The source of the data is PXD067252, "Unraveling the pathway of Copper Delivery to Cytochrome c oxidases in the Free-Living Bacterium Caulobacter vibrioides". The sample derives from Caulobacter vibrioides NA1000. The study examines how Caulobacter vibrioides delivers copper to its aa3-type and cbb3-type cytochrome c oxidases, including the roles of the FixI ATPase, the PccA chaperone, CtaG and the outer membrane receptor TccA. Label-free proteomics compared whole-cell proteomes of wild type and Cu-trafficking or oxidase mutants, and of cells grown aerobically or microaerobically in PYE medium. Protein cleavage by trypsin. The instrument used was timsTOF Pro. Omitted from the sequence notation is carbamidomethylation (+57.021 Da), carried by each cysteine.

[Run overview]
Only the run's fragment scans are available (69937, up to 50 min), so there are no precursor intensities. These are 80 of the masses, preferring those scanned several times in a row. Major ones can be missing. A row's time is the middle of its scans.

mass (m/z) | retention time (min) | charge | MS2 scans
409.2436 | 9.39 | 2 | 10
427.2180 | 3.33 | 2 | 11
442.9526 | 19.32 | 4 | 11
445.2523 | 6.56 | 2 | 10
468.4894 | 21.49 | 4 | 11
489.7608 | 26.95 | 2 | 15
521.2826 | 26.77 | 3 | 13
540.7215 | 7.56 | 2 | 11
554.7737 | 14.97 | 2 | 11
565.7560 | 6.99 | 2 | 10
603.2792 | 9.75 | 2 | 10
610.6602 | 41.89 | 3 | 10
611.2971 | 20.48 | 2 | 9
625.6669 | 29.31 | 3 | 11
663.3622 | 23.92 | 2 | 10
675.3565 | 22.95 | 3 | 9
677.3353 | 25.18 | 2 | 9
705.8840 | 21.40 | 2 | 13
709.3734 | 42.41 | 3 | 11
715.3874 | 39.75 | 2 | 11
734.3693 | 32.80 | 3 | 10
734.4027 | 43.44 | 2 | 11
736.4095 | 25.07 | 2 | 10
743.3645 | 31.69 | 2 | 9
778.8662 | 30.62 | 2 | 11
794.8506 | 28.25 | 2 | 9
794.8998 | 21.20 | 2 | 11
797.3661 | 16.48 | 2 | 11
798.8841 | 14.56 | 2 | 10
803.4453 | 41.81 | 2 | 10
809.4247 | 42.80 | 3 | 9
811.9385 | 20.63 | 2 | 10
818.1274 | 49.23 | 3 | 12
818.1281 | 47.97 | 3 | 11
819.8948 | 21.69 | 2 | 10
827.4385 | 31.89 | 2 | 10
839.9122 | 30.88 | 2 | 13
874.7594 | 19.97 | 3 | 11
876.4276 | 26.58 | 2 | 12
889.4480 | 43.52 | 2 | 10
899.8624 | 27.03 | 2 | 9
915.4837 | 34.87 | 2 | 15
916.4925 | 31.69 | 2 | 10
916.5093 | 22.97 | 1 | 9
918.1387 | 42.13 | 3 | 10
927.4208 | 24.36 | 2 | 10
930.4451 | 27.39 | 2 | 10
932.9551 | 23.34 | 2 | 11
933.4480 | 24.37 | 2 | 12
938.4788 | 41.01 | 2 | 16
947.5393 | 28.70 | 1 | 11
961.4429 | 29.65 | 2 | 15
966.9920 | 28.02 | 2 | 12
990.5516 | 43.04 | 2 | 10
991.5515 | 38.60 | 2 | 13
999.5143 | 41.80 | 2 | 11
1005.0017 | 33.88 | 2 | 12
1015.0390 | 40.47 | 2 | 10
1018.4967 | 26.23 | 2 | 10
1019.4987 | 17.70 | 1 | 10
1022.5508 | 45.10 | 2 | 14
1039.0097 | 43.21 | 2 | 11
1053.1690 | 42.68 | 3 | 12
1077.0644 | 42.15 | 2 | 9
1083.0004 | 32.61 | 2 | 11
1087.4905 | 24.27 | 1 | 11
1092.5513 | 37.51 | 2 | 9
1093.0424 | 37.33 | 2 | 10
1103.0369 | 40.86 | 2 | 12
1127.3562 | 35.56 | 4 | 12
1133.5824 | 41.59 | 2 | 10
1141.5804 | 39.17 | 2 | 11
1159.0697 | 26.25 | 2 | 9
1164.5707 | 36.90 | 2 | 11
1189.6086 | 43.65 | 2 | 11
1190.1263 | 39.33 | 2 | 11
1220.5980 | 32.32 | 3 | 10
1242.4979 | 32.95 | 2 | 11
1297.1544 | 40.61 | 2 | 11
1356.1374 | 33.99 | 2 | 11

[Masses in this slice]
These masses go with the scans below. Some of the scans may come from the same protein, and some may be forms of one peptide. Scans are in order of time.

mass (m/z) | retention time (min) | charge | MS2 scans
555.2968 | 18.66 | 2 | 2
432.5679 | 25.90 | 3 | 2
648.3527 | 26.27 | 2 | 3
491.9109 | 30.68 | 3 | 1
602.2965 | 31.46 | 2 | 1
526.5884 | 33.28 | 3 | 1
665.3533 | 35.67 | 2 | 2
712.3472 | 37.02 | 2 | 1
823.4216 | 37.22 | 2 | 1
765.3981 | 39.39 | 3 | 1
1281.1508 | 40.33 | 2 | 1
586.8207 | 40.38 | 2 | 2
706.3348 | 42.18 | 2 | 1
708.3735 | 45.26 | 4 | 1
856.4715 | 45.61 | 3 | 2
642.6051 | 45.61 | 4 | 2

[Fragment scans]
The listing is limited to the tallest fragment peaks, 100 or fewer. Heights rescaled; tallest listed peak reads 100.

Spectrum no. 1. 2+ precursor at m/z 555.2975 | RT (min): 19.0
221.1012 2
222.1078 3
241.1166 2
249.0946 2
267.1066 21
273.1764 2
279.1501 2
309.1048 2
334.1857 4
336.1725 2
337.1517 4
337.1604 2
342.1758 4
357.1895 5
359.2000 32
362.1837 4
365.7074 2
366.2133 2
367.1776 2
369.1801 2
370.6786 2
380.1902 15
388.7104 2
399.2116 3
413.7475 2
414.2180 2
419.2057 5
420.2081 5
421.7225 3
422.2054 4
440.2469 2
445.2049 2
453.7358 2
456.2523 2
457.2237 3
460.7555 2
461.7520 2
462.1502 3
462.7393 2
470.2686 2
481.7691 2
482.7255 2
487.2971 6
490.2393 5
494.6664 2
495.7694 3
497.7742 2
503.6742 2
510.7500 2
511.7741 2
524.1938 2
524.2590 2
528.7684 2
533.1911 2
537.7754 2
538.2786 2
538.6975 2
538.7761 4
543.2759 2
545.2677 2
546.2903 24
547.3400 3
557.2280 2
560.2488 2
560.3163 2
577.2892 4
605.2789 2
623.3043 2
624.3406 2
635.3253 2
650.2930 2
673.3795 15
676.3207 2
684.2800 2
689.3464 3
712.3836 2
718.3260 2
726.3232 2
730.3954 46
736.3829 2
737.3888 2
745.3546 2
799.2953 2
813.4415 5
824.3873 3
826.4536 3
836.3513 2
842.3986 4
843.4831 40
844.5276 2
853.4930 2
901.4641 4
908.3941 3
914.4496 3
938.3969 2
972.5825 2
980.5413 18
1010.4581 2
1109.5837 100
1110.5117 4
Putative IDs:
1. EHLGWKPSR (firm)
Protein: UDP-glucose 4-epimerase (CCNA_02466, A0A0H3CAI7)
Marked peaks: 359.2000 (y(3)) | 487.2971 (y(4)) | 673.3795 (y(5)) | 730.3954 (y(6)) | 365.7074 (y(6)++) | 843.4831 (y(7)) | 980.5413 (y(8)) | 267.1066 (b(2)) | 380.1902 (b(3)) | 623.3043 (b(5)) | 342.1758 (y(3)-NH3) | 470.2686 (y(4)-NH3) | 712.3836 (y(6)-H2O) | 357.1895 (y(6)-NH3++) | 826.4536 (y(7)-NH3) | 481.7691 (y(8)-H2O++) | 249.0946 (b(2)-H2O) | 362.1837 (b(3)-H2O) | 419.2057 (b(4)-H2O) | 605.2789 (b(5)-H2O) | 546.2903 (p-H2O++) | 1109.5837 (p)

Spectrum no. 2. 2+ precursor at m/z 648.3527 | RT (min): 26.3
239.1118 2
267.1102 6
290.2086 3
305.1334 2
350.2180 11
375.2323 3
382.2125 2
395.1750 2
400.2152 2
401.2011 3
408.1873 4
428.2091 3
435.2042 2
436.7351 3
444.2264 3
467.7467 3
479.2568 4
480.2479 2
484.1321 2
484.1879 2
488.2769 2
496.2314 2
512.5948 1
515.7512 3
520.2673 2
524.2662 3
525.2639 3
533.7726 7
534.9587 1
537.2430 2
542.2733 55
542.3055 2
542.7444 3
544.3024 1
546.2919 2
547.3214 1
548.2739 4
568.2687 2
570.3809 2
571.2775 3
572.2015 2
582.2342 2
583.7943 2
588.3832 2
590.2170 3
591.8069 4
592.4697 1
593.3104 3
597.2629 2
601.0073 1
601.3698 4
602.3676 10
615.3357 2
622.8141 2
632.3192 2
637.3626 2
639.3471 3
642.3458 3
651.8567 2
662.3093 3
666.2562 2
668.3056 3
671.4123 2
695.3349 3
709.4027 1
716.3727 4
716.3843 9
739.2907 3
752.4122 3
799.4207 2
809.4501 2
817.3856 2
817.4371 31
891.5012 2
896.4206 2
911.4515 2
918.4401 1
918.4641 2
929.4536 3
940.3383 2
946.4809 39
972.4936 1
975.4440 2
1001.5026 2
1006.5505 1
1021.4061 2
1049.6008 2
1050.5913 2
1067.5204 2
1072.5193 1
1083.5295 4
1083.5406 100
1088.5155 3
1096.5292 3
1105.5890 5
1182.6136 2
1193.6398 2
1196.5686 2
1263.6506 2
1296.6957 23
Putative IDs:
1. LVHETDLALER (firm)
Protein: Gluconate kinase (CCNA_00968, A0A0H3C6T3)
Marked peaks: 488.2769 (y(4)) | 601.3698 (y(5)) | 716.3843 (y(6)) | 817.4371 (y(7)) | 946.4809 (y(8)) | 1083.5406 (y(9)) | 542.2733 (y(9)++) | 1182.6136 (y(10)) | 591.8069 (y(10)++) | 350.2180 (b(3)) | 479.2568 (b(4)) | 695.3349 (b(6)) | 400.2152 (y(3)-NH3) | 799.4207 (y(7)-H2O) | 929.4536 (y(8)-NH3) | 639.3471 (p-H2O++) | 239.1118 (int HE-CO) | 267.1102 (int HE) | 401.2011 (int TDLA)

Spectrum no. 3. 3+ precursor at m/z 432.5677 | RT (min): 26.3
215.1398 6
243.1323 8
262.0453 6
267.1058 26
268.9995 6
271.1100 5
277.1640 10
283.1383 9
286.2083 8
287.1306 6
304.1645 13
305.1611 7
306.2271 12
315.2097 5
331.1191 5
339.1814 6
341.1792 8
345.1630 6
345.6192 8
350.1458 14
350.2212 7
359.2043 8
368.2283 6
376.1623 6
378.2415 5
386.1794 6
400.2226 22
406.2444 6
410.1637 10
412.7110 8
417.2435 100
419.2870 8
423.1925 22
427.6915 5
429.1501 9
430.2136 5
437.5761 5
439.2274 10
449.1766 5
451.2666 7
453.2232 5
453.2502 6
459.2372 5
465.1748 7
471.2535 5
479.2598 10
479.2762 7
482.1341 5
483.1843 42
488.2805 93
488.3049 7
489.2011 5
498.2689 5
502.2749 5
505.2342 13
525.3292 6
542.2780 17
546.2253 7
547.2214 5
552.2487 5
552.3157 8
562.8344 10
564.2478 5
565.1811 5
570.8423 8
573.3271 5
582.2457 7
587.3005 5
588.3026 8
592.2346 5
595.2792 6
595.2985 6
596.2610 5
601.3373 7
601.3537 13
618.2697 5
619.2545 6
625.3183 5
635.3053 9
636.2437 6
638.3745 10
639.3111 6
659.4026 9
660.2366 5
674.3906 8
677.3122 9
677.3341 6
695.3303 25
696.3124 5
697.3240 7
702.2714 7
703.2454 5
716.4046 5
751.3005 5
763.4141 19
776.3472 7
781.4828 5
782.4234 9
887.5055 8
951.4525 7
The same neutral mass as scan 2, in a different charge state and at about the same time. The peaks in common include that scan's b(3), b(4), b(6), y(4) and y(9)++.
Putative IDs:
1. LVHETDLALER (firm)
Protein: Gluconate kinase (CCNA_00968, A0A0H3C6T3)
Marked peaks: 304.1645 (y(2)) | 417.2435 (y(3)) | 488.2805 (y(4)) | 716.4046 (y(6)) | 542.2780 (y(9)++) | 350.2212 (b(3)) | 479.2598 (b(4)) | 695.3303 (b(6)) | 287.1306 (y(2)-NH3) | 400.2226 (y(3)-NH3) | 471.2535 (y(4)-NH3) | 677.3341 (b(6)-H2O) | 451.2666 (a(4)) | 483.1843 (int HETD)

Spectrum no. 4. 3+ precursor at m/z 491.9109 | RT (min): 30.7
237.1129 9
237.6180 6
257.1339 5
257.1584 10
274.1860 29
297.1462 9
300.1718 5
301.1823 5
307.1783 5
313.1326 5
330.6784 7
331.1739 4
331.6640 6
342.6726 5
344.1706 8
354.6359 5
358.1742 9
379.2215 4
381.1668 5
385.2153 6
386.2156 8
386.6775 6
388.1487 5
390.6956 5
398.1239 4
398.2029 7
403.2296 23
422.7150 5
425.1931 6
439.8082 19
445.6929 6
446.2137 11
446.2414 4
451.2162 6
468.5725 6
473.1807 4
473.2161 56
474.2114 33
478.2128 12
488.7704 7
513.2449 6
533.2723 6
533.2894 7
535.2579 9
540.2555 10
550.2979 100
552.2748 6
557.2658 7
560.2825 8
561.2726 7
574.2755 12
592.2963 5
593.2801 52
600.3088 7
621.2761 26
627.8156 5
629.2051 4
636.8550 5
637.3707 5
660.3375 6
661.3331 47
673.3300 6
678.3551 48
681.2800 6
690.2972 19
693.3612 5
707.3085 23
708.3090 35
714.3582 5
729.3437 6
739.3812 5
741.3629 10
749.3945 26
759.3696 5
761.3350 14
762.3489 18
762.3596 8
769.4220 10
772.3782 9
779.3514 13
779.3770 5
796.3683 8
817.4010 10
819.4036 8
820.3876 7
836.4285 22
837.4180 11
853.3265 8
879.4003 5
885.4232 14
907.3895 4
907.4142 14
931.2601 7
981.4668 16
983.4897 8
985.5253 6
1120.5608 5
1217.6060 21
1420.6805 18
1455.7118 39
Putative IDs:
1. QGAPHFSAQFEVR (firm)
Protein: Acyl-CoA thioesterase II (CCNA_02557, A0A0H3CCF3)
Marked peaks: 274.1860 (y(2)) | 403.2296 (y(3)) | 550.2979 (y(4)) | 678.3551 (y(5)) | 749.3945 (y(6)) | 836.4285 (y(7)) | 983.4897 (y(8)) | 1120.5608 (y(9)) | 1217.6060 (y(10)) | 673.3300 (y(12)++) | 796.3683 (b(8)) | 257.1584 (y(2)-NH3) | 385.2153 (y(3)-H2O) | 533.2723 (y(4)-NH3) | 660.3375 (y(5)-H2O) | 661.3331 (y(5)-NH3) | 330.6784 (y(5)-H2O++) | 331.1739 (y(5)-NH3++) | 819.4036 (y(7)-NH3) | 552.2748 (y(9)-NH3++) | 600.3088 (y(10)-H2O++) | 473.2161 (b(5)-H2O) | 474.2114 (b(5)-NH3) | 237.1129 (b(5)-H2O++) | 621.2761 (b(6)-NH3) | 708.3090 (b(7)-NH3) | 779.3514 (b(8)-NH3) | 907.4142 (b(9)-NH3) | 540.2555 (int PHFSA)

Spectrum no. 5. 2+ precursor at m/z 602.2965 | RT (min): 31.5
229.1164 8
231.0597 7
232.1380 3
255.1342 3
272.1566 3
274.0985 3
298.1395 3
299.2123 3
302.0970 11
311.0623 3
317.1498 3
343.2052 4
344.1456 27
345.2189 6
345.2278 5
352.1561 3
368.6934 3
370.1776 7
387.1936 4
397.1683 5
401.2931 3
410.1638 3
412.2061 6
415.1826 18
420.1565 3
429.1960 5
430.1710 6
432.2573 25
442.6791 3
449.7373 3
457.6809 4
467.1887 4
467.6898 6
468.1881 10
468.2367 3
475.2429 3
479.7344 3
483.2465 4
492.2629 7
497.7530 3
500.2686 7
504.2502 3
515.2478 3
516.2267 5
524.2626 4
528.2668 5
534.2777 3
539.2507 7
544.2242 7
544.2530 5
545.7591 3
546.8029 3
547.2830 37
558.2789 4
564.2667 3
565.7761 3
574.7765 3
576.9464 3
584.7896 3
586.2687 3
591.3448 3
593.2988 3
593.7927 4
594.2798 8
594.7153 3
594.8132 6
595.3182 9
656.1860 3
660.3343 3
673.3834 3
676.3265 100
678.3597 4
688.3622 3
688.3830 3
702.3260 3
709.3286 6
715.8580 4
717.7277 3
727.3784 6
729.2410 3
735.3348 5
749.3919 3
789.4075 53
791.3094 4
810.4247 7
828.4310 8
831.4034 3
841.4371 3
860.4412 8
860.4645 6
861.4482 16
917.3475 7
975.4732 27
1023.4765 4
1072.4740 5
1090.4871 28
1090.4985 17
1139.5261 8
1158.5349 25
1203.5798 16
Putative IDs:
1. IDDALEDSLGR (firm)
Protein: Gluconate kinase (CCNA_00968, A0A0H3C6T3)
Marked peaks: 232.1380 (y(2)) | 345.2278 (y(3)) | 432.2573 (y(4)) | 547.2830 (y(5)) | 676.3265 (y(6)) | 789.4075 (y(7)) | 860.4412 (y(8)) | 975.4732 (y(9)) | 1090.4985 (y(10)) | 545.7591 (y(10)++) | 229.1164 (b(2)) | 344.1456 (b(3)) | 415.1826 (b(4)) | 528.2668 (b(5)) | 479.7344 (y(9)-NH3++) | 397.1683 (b(4)-H2O) | 500.2686 (a(5)) | 593.2988 (p-H2O++) | 1203.5798 (p) | 231.0597 (int DD) | 302.0970 (int DDA) | 429.1960 (int DALE)

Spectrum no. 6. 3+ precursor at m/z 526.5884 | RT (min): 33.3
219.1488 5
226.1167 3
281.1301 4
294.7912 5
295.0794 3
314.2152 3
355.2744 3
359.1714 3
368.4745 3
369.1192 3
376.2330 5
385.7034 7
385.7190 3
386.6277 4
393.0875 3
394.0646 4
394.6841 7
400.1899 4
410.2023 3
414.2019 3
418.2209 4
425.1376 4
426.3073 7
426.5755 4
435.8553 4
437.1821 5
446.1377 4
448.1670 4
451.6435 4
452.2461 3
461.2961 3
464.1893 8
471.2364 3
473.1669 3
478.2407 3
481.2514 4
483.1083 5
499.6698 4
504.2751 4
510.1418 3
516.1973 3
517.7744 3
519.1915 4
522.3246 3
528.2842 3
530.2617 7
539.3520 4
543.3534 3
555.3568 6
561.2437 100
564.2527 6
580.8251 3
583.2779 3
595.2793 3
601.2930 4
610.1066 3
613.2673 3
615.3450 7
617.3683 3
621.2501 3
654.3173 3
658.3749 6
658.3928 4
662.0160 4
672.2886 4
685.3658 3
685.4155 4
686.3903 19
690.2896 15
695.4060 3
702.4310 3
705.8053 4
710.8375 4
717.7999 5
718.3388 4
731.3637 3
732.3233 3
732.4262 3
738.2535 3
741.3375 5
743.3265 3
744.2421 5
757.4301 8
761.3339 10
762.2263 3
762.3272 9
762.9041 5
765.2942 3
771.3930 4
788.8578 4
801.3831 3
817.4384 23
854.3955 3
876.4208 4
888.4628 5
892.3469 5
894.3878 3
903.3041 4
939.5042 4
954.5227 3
Putative IDs:
1. LKLEMAMAEPCER (firm)
Protein: histidine kinase (CCNA_03027, A0A0H3CDR0)
Marked peaks: 464.1893 (y(3)) | 561.2437 (y(4)) | 281.1301 (y(4)++) | 690.2896 (y(5)) | 761.3339 (y(6)) | 355.2744 (b(3)) | 615.3450 (b(5)) | 686.3903 (b(6)) | 817.4384 (b(7)) | 888.4628 (b(8)) | 672.2886 (y(5)-H2O) | 743.3265 (y(6)-H2O) | 658.3928 (a(6))

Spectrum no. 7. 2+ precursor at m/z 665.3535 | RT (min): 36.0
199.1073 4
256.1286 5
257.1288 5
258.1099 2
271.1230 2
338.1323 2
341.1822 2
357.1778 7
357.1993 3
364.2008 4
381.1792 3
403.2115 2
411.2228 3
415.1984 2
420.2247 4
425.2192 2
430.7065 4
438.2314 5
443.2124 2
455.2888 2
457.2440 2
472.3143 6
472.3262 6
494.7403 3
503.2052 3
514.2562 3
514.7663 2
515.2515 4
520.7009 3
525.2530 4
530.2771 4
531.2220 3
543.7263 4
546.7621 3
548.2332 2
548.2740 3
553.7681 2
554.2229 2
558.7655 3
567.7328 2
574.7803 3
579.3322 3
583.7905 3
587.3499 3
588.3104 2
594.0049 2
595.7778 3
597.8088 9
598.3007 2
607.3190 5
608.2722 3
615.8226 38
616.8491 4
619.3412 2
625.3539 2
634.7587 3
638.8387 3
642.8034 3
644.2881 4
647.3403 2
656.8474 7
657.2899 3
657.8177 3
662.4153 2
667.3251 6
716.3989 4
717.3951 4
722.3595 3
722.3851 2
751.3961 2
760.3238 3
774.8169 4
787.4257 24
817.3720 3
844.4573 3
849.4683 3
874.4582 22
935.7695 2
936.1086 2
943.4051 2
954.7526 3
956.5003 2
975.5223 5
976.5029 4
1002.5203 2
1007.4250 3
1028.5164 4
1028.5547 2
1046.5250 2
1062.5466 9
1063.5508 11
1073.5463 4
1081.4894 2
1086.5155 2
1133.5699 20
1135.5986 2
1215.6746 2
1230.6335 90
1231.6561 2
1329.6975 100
Putative IDs:
1. VPASTSAEDILAR (firm)
Protein: Carbamoyl phosphate synthase small chain (carA, Q9A4J7)
Marked peaks: 472.3262 (y(4)) | 587.3499 (y(5)) | 716.3989 (y(6)) | 787.4257 (y(7)) | 874.4582 (y(8)) | 975.5223 (y(9)) | 1062.5466 (y(10)) | 1133.5699 (y(11)) | 1230.6335 (y(12)) | 615.8226 (y(12)++) | 455.2888 (y(4)-NH3) | 438.2314 (b(5)-H2O) | 656.8474 (p-NH3++) | 1329.6975 (p) | 256.1286 (int PAS) | 357.1778 (int PAST) | 1063.5508 (y(10) M+1)

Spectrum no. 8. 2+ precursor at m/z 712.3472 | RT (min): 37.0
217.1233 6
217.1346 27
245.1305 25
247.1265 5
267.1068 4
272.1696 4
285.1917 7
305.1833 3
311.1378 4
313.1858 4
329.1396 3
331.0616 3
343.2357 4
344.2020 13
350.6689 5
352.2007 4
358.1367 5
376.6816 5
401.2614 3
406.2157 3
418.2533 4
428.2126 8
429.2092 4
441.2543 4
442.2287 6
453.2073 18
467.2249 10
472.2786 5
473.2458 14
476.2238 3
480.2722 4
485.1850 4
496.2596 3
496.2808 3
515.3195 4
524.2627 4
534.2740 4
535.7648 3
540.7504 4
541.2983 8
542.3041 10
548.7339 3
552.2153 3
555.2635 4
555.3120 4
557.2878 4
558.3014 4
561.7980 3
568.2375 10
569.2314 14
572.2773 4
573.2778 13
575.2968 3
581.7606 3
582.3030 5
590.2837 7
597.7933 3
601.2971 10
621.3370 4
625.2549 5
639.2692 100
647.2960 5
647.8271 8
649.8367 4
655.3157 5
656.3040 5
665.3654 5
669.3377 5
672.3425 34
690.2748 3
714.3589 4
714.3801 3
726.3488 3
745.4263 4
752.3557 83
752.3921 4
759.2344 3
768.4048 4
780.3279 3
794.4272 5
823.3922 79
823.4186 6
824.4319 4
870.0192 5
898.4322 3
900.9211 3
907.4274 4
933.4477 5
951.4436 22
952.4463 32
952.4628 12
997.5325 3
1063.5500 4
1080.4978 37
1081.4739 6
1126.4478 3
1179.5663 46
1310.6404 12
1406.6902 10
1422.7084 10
Putative IDs:
1. LMVEQALADYDR (firm)
Protein: UDP-glucose 4-epimerase (CCNA_02466, A0A0H3CAI7)
Marked peaks: 453.2073 (y(3)) | 568.2375 (y(4)) | 639.2692 (y(5)) | 752.3557 (y(6)) | 376.6816 (y(6)++) | 823.3922 (y(7)) | 951.4436 (y(8)) | 476.2238 (y(8)++) | 1080.4978 (y(9)) | 540.7504 (y(9)++) | 1179.5663 (y(10)) | 590.2837 (y(10)++) | 245.1305 (b(2)) | 344.2020 (b(3)) | 473.2458 (b(4)) | 601.2971 (b(5)) | 672.3425 (b(6)) | 933.4477 (y(8)-H2O) | 467.2249 (y(8)-H2O++) | 647.2960 (y(11)-NH3++) | 655.3157 (b(6)-NH3) | 768.4048 (b(7)-NH3) | 217.1346 (a(2)) | 313.1858 (int QAL) | 428.2126 (int VEQA) | 442.2287 (int EQAL)

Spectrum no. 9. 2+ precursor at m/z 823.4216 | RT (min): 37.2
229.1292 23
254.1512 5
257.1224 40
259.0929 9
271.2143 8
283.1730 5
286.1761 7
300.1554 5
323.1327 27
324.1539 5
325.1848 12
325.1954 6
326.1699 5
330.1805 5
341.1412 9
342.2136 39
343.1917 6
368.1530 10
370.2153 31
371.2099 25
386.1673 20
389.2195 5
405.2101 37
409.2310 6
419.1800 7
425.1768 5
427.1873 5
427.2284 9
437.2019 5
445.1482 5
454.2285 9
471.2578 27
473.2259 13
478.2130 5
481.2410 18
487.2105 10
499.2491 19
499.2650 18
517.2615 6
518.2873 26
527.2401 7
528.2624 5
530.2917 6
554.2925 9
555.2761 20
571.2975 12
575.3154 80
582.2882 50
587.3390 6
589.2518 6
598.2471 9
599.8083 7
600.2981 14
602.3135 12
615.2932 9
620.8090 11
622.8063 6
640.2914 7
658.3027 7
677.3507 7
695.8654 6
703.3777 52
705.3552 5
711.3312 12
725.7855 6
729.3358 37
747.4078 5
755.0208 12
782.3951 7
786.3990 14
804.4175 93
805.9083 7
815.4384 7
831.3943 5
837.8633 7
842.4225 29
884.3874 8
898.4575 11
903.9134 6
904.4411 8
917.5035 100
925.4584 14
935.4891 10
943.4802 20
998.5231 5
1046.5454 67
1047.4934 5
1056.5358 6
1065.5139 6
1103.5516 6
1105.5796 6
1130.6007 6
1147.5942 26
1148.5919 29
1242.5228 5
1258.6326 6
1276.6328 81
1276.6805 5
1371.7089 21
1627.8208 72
Putative IDs:
1. GGAAIETEITQGLETR (firm)
Protein: histidine kinase (CCNA_03027, A0A0H3CDR0)
Marked peaks: 405.2101 (y(3)) | 518.2873 (y(4)) | 575.3154 (y(5)) | 703.3777 (y(6)) | 804.4175 (y(7)) | 917.5035 (y(8)) | 1046.5454 (y(9)) | 1147.5942 (y(10)) | 1276.6328 (y(11)) | 257.1224 (b(4)) | 370.2153 (b(5)) | 499.2491 (b(6)) | 600.2981 (b(7)) | 729.3358 (b(8)) | 842.4225 (b(9)) | 943.4802 (b(10)) | 786.3990 (y(7)-H2O) | 1258.6326 (y(11)-H2O) | 1371.7089 (y(12)-H2O) | 481.2410 (b(6)-H2O) | 582.2882 (b(7)-H2O) | 711.3312 (b(8)-H2O) | 925.4584 (b(10)-H2O) | 229.1292 (a(4)) | 342.2136 (a(5)) | 471.2578 (a(6)) | 300.1554 (int GLE) | 473.2259 (int IETE) | 1148.5919 (y(10) M+1)

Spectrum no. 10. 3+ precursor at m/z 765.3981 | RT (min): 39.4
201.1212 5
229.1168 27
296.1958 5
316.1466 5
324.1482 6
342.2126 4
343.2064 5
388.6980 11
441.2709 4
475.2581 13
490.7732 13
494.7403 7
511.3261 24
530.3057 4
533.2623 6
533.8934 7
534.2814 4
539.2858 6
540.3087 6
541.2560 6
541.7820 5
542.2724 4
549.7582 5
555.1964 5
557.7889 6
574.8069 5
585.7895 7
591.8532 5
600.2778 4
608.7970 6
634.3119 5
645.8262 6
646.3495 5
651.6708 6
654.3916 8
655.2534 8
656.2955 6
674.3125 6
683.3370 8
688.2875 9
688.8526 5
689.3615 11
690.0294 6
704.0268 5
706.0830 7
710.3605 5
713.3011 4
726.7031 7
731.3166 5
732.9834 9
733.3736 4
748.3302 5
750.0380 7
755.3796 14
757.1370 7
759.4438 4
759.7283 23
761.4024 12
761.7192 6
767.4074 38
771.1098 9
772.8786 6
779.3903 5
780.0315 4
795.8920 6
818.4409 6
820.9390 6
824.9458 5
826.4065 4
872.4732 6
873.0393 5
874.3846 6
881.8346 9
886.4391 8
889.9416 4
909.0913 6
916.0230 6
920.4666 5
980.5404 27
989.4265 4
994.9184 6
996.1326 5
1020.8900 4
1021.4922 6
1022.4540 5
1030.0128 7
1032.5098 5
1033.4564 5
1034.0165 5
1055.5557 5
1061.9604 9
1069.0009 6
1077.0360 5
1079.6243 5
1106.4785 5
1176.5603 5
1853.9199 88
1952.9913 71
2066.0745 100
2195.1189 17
Putative IDs:
1. VEIVSMNHGFTVDT(-18.01)ASLPAPVK (speculative)
2. VEIVSMNHGFTVDTAS(-18.01)LPAPVK (speculative)
3. VEIVSMNHGFTVD(-18.01)TASLPAPVK (speculative)
Too few site-determining ions to place the modification firmly.
Protein: Carbamoyl phosphate synthase small chain (carA, Q9A4J7), if the peptide is right
Marked peaks, assuming the first: 511.3261 (y(5)) | 980.5404 (y(10)) | 490.7732 (y(10)++) | 540.3087 (y(11)++) | 761.4024 (y(15)++) | 1853.9199 (y(18)) | 1952.9913 (y(19)) | 651.6708 (y(19)+++) | 2066.0745 (y(20)) | 689.3615 (y(20)+++) | 2195.1189 (y(21)) | 229.1168 (b(2)) | 441.2709 (b(4)) | 755.3796 (b(7)-H2O) | 201.1212 (a(2)) | 759.7283 (p-NH3+++)

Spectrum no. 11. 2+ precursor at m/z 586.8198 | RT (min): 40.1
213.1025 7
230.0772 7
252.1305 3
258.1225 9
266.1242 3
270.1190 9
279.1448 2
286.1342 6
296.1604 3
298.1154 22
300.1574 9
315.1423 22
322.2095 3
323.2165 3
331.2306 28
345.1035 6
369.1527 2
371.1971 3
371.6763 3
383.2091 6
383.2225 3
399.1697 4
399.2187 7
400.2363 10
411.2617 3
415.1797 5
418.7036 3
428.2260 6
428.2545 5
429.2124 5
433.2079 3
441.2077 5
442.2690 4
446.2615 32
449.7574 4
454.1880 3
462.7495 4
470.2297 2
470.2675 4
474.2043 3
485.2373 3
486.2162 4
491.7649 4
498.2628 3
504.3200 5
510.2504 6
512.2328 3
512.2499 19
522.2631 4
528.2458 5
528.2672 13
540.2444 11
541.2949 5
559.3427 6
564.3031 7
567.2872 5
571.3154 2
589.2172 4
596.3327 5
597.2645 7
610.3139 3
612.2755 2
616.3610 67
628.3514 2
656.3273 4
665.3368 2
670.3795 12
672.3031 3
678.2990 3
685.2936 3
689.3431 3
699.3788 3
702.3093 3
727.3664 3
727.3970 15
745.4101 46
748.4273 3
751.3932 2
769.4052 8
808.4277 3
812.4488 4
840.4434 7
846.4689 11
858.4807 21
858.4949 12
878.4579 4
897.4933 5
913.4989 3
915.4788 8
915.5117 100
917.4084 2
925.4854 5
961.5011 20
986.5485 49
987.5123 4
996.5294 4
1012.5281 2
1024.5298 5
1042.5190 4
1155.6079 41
Putative IDs:
1. WAGLEGLDLAK (firm)
Protein: Carbamoyl phosphate synthase small chain (carA, Q9A4J7)
Marked peaks: 331.2306 (y(3)) | 446.2615 (y(4)) | 559.3427 (y(5)) | 616.3610 (y(6)) | 745.4101 (y(7)) | 858.4949 (y(8)) | 915.5117 (y(9)) | 986.5485 (y(10)) | 258.1225 (b(2)) | 315.1423 (b(3)) | 428.2260 (b(4)) | 727.3664 (b(7)) | 428.2545 (y(4)-H2O) | 727.3970 (y(7)-H2O) | 897.4933 (y(9)-H2O) | 699.3788 (a(7)) | 399.2187 (int GLDL) | 415.1797 (int EGLD)

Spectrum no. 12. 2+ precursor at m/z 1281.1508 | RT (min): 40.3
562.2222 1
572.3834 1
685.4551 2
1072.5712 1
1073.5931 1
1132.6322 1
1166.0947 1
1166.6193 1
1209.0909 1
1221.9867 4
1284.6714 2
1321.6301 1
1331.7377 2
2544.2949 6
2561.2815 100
Putative IDs:
1. ETGMPHGVIAHSPDGQFDLAALVAK (tentative)
Protein: Carbamoyl phosphate synthase small chain (carA, Q9A4J7), if the peptide is right
Marked peaks: 572.3834 (y(6)) | 685.4551 (y(7)) | 1132.6322 (y(11)) | 1166.0947 (y(23)++) | 2561.2815 (p)

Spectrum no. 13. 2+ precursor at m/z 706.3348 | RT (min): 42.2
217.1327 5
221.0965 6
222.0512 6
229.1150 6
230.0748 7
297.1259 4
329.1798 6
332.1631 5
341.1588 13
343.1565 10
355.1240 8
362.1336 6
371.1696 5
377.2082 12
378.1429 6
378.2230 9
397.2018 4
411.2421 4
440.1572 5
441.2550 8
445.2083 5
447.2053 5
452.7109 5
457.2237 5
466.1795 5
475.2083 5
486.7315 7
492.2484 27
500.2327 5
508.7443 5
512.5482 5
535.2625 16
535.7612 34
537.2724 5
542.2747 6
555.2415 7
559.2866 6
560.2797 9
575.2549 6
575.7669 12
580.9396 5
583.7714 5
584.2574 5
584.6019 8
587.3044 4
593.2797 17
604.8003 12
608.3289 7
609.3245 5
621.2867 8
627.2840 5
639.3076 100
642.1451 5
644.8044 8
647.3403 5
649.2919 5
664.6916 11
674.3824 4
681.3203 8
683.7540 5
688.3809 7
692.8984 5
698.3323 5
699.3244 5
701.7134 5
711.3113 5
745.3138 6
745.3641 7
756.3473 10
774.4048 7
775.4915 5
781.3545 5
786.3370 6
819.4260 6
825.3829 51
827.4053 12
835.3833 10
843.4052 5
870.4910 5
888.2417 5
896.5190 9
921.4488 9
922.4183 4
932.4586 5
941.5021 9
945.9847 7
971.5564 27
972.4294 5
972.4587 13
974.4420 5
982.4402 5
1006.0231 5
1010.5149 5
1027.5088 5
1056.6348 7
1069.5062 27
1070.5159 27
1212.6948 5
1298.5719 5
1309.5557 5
Putative IDs:
1. LDNPFWFDTTR (firm)
Protein: histidine kinase (CCNA_03027, A0A0H3CDR0)
Marked peaks: 377.2082 (y(3)) | 492.2484 (y(4)) | 639.3076 (y(5)) | 825.3829 (y(6)) | 972.4587 (y(7)) | 486.7315 (y(7)++) | 1069.5062 (y(8)) | 535.2625 (y(8)++) | 1298.5719 (y(10)) | 229.1150 (b(2)) | 343.1565 (b(3)) | 475.2083 (y(4)-NH3) | 621.2867 (y(5)-H2O) | 583.7714 (y(9)-NH3++) | 756.3473 (b(6)-NH3) | 1070.5159 (y(8) M+1)

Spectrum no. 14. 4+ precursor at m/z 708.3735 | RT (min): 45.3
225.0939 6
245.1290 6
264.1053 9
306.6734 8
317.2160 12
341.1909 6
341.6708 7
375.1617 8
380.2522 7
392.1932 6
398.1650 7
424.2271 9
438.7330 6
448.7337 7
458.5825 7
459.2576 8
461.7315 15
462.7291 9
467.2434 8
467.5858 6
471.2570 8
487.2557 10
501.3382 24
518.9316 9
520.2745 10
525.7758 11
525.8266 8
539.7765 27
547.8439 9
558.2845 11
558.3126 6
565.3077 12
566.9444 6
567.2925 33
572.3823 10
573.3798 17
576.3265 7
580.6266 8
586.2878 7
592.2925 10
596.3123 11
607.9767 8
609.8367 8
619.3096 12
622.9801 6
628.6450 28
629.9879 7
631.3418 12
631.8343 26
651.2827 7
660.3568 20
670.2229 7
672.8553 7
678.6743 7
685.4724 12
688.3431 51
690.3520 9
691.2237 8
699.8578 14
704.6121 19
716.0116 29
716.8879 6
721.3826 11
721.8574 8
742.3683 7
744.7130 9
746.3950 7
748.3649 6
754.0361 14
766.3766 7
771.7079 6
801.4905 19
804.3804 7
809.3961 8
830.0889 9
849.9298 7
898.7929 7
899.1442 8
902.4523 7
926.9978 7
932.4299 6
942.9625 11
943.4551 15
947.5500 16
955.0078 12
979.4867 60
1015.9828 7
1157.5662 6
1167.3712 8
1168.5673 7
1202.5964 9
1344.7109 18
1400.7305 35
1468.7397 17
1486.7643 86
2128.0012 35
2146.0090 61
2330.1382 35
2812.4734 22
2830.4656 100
Putative IDs:
1. IRETGMPHGVIAHSPDGQFDLAALVAK (firm)
Protein: Carbamoyl phosphate synthase small chain (carA, Q9A4J7)
Marked peaks: 317.2160 (y(3)) | 501.3382 (y(5)) | 572.3823 (y(6)) | 685.4724 (y(7)) | 947.5500 (y(9)) | 1344.7109 (y(13)) | 672.8553 (y(13)++) | 955.0078 (y(19)++) | 688.3431 (b(6)) | 461.7315 (b(8)++) | 979.4867 (b(9)) | 539.7765 (b(10)++) | 596.3123 (b(11)++) | 631.8343 (b(12)++) | 467.2434 (b(13)+++) | 1486.7643 (b(14)) | 849.9298 (b(16)++) | 566.9444 (b(16)+++) | 628.6450 (b(18)+++) | 1015.9828 (b(19)++) | 2146.0090 (b(20)) | 716.0116 (b(20)+++) | 2330.1382 (b(22)) | 558.3126 (y(11)-NH3++) | 1157.5662 (y(23)-NH3++) | 1468.7397 (b(14)-H2O) | 2128.0012 (b(20)-H2O) | 2830.4656 (p) | 398.1650 (int PDGQ)

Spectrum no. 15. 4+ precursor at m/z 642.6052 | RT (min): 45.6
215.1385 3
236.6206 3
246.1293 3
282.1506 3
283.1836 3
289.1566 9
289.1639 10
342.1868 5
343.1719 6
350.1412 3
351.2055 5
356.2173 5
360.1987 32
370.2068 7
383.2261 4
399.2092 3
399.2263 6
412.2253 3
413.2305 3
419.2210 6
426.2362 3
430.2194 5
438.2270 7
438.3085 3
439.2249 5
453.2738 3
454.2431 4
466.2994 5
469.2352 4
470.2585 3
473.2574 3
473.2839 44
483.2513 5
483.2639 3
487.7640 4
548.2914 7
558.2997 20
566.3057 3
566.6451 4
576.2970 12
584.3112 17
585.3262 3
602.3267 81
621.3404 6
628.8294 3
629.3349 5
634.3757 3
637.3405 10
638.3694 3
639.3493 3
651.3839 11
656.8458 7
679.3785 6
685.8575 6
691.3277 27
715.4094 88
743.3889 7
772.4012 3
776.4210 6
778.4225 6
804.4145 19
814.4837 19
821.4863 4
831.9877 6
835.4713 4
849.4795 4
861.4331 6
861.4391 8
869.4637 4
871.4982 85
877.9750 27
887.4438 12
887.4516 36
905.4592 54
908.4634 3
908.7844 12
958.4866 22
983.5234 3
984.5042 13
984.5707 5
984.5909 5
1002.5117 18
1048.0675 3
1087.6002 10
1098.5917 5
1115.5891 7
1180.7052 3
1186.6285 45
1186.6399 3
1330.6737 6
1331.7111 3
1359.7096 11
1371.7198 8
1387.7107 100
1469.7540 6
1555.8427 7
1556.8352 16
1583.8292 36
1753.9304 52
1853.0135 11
Putative IDs:
1. NARPHDLTPLASGGPVLGVLEIAGGR (firm)
Protein: DUF192 domain-containing protein (CCNA_01452, A0A0H3C7Z0)
Marked peaks: 289.1639 (y(3)) | 360.1987 (y(4)) | 473.2839 (y(5)) | 602.3267 (y(6)) | 715.4094 (y(7)) | 814.4837 (y(8)) | 871.4982 (y(9)) | 984.5909 (y(10)) | 1180.7052 (y(12)) | 831.9877 (y(18)++) | 342.1868 (b(3)) | 576.2970 (b(5)) | 691.3277 (b(6)) | 804.4145 (b(7)) | 905.4592 (b(8)) | 1002.5117 (b(9)) | 1115.5891 (b(10)) | 558.2997 (b(10)++) | 1186.6285 (b(11)) | 637.3405 (b(12)++) | 1330.6737 (b(13)) | 1387.7107 (b(14)) | 1583.8292 (b(16)) | 566.3057 (b(17)+++) | 1753.9304 (b(18)) | 585.3262 (b(18)+++) | 1853.0135 (b(19)) | 1048.0675 (b(21)++) | 343.1719 (y(4)-NH3) | 584.3112 (y(6)-H2O) | 399.2263 (y(8)-NH3++) | 887.4516 (b(8)-H2O) | 984.5042 (b(9)-H2O) | 628.8294 (b(12)-NH3++) | 656.8458 (b(13)-H2O++) | 685.8575 (b(14)-NH3++) | 776.4210 (a(7)) | 1087.6002 (a(10)) | 1359.7096 (a(14)) | 1555.8427 (a(16)) | 215.1385 (int LT) | 356.2173 (int LEI) | 383.2261 (int TPLA) | 426.2362 (int PLASG) | 466.2994 (int PVLGV) | 566.6451 (b(17)+++ M+1)

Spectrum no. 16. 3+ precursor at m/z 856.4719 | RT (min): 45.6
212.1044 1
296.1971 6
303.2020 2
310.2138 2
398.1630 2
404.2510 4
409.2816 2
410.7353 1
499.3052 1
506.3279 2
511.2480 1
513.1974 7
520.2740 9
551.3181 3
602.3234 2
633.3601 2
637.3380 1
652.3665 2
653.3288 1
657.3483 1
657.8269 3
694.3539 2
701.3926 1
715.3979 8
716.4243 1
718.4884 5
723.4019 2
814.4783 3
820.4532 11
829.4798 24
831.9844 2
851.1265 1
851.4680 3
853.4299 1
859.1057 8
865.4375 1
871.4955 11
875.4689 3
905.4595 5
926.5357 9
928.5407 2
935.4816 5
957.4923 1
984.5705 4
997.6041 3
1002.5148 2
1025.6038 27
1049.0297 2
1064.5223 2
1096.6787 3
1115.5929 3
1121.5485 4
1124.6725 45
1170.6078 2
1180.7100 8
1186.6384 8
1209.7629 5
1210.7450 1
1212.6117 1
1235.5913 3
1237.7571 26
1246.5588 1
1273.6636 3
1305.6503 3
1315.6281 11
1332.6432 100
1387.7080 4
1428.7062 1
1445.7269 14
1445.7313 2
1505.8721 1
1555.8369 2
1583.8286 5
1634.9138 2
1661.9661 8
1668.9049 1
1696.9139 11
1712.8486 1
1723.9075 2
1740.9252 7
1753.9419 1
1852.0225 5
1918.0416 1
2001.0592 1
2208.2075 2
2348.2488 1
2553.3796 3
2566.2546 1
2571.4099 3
Same neutral mass as scan 15, at another charge and at about the same time. The peaks in common include scan 15's b(18), y(6), y(7), y(8), y(9), y(10), y(12) and y(18)++.
Putative IDs:
1. NARPHDLTPLASGGPVLGVLEIAGGR (good)
Protein: DUF192 domain-containing protein (CCNA_01452, A0A0H3C7Z0)
Marked peaks: 602.3234 (y(6)) | 715.3979 (y(7)) | 814.4783 (y(8)) | 871.4955 (y(9)) | 984.5705 (y(10)) | 1180.7100 (y(12)) | 831.9844 (y(18)++) | 905.4595 (b(8)) | 1002.5148 (b(9)) | 1115.5929 (b(10)) | 1186.6384 (b(11)) | 1273.6636 (b(12)) | 637.3380 (b(12)++) | 1387.7080 (b(14)) | 694.3539 (b(14)++) | 1583.8286 (b(16)) | 1696.9139 (b(17)) | 1753.9419 (b(18)) | 2208.2075 (b(22)) | 1555.8369 (a(16))
Likely co-fragmented peptide: KYDLPVLPVVLPNGEDPATFTVGK, charge 3, m/z 857.13; its peaks: 303.2020 (y(3)) | 404.2510 (y(4)) | 520.2740 (b(4)) | 551.3181 (y(5)) | 652.3665 (y(6)) | 723.4019 (y(7)) | 820.4532 (y(8)) | 829.4798 (b(7)) | 926.5357 (b(8)) | 935.4816 (y(9)) | 1025.6038 (b(9)) | 1064.5223 (y(10)) | 1121.5485 (y(11)) | 1124.6725 (b(10)) | 1235.5913 (y(12)) | 1237.7571 (b(11)) | 1332.6432 (y(13)) | 1445.7269 (y(14)) | 1505.8721 (b(14)) | 1634.9138 (b(15)) | 1740.9252 (y(17)) | 1918.0416 (b(18))

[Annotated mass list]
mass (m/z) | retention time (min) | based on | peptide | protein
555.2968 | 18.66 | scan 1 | EHLGWKPSR | UDP-glucose 4-epimerase (A0A0H3CAI7)
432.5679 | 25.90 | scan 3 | LVHETDLALER | Gluconate kinase (A0A0H3C6T3)
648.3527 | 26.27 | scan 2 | LVHETDLALER | Gluconate kinase (A0A0H3C6T3)
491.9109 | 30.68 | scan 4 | QGAPHFSAQFEVR | Acyl-CoA thioesterase II (A0A0H3CCF3)
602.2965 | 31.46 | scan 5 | IDDALEDSLGR | Gluconate kinase (A0A0H3C6T3)
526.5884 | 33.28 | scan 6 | LKLEMAMAEPCER | histidine kinase (A0A0H3CDR0)
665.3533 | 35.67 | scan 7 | VPASTSAEDILAR | carA
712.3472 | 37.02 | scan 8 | LMVEQALADYDR | UDP-glucose 4-epimerase (A0A0H3CAI7)
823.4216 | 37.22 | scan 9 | GGAAIETEITQGLETR | histidine kinase (A0A0H3CDR0)
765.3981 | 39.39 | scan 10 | VEIVSMNHGFTVDT(-18.01)ASLPAPVK (only a guess) | carA, if the peptide is right
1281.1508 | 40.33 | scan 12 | ETGMPHGVIAHSPDGQFDLAALVAK (uncertain) | carA, if the peptide is right
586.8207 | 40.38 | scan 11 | WAGLEGLDLAK | carA
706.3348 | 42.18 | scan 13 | LDNPFWFDTTR | histidine kinase (A0A0H3CDR0)
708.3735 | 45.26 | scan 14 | IRETGMPHGVIAHSPDGQFDLAALVAK | carA
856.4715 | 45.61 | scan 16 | NARPHDLTPLASGGPVLGVLEIAGGR | DUF192 domain-containing protein (A0A0H3C7Z0)
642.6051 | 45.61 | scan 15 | NARPHDLTPLASGGPVLGVLEIAGGR | DUF192 domain-containing protein (A0A0H3C7Z0)

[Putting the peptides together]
- Scans 1 and 8: 2 peptides of UDP-glucose 4-epimerase (CCNA_02466, A0A0H3CAI7). These scans cover residues 146-157 and 298-306 of its 327 residues.
- Scans 2, 3 and 5: 2 peptides of Gluconate kinase (CCNA_00968, A0A0H3C6T3). These scans cover residues 123-133 and 180-190 of its 499 residues.
- Scans 6, 9 and 13: 3 peptides of histidine kinase (CCNA_03027, A0A0H3CDR0). These scans cover residues 126-136, 260-272 and 321-336 of its 445 residues.
- Scans 7, 11 and 14: 3 peptides of Carbamoyl phosphate synthase small chain (carA, Q9A4J7). These scans cover residues 132-158, 162-172 and 228-240 of its 388 residues. Scans 10 and 12 may belong here too.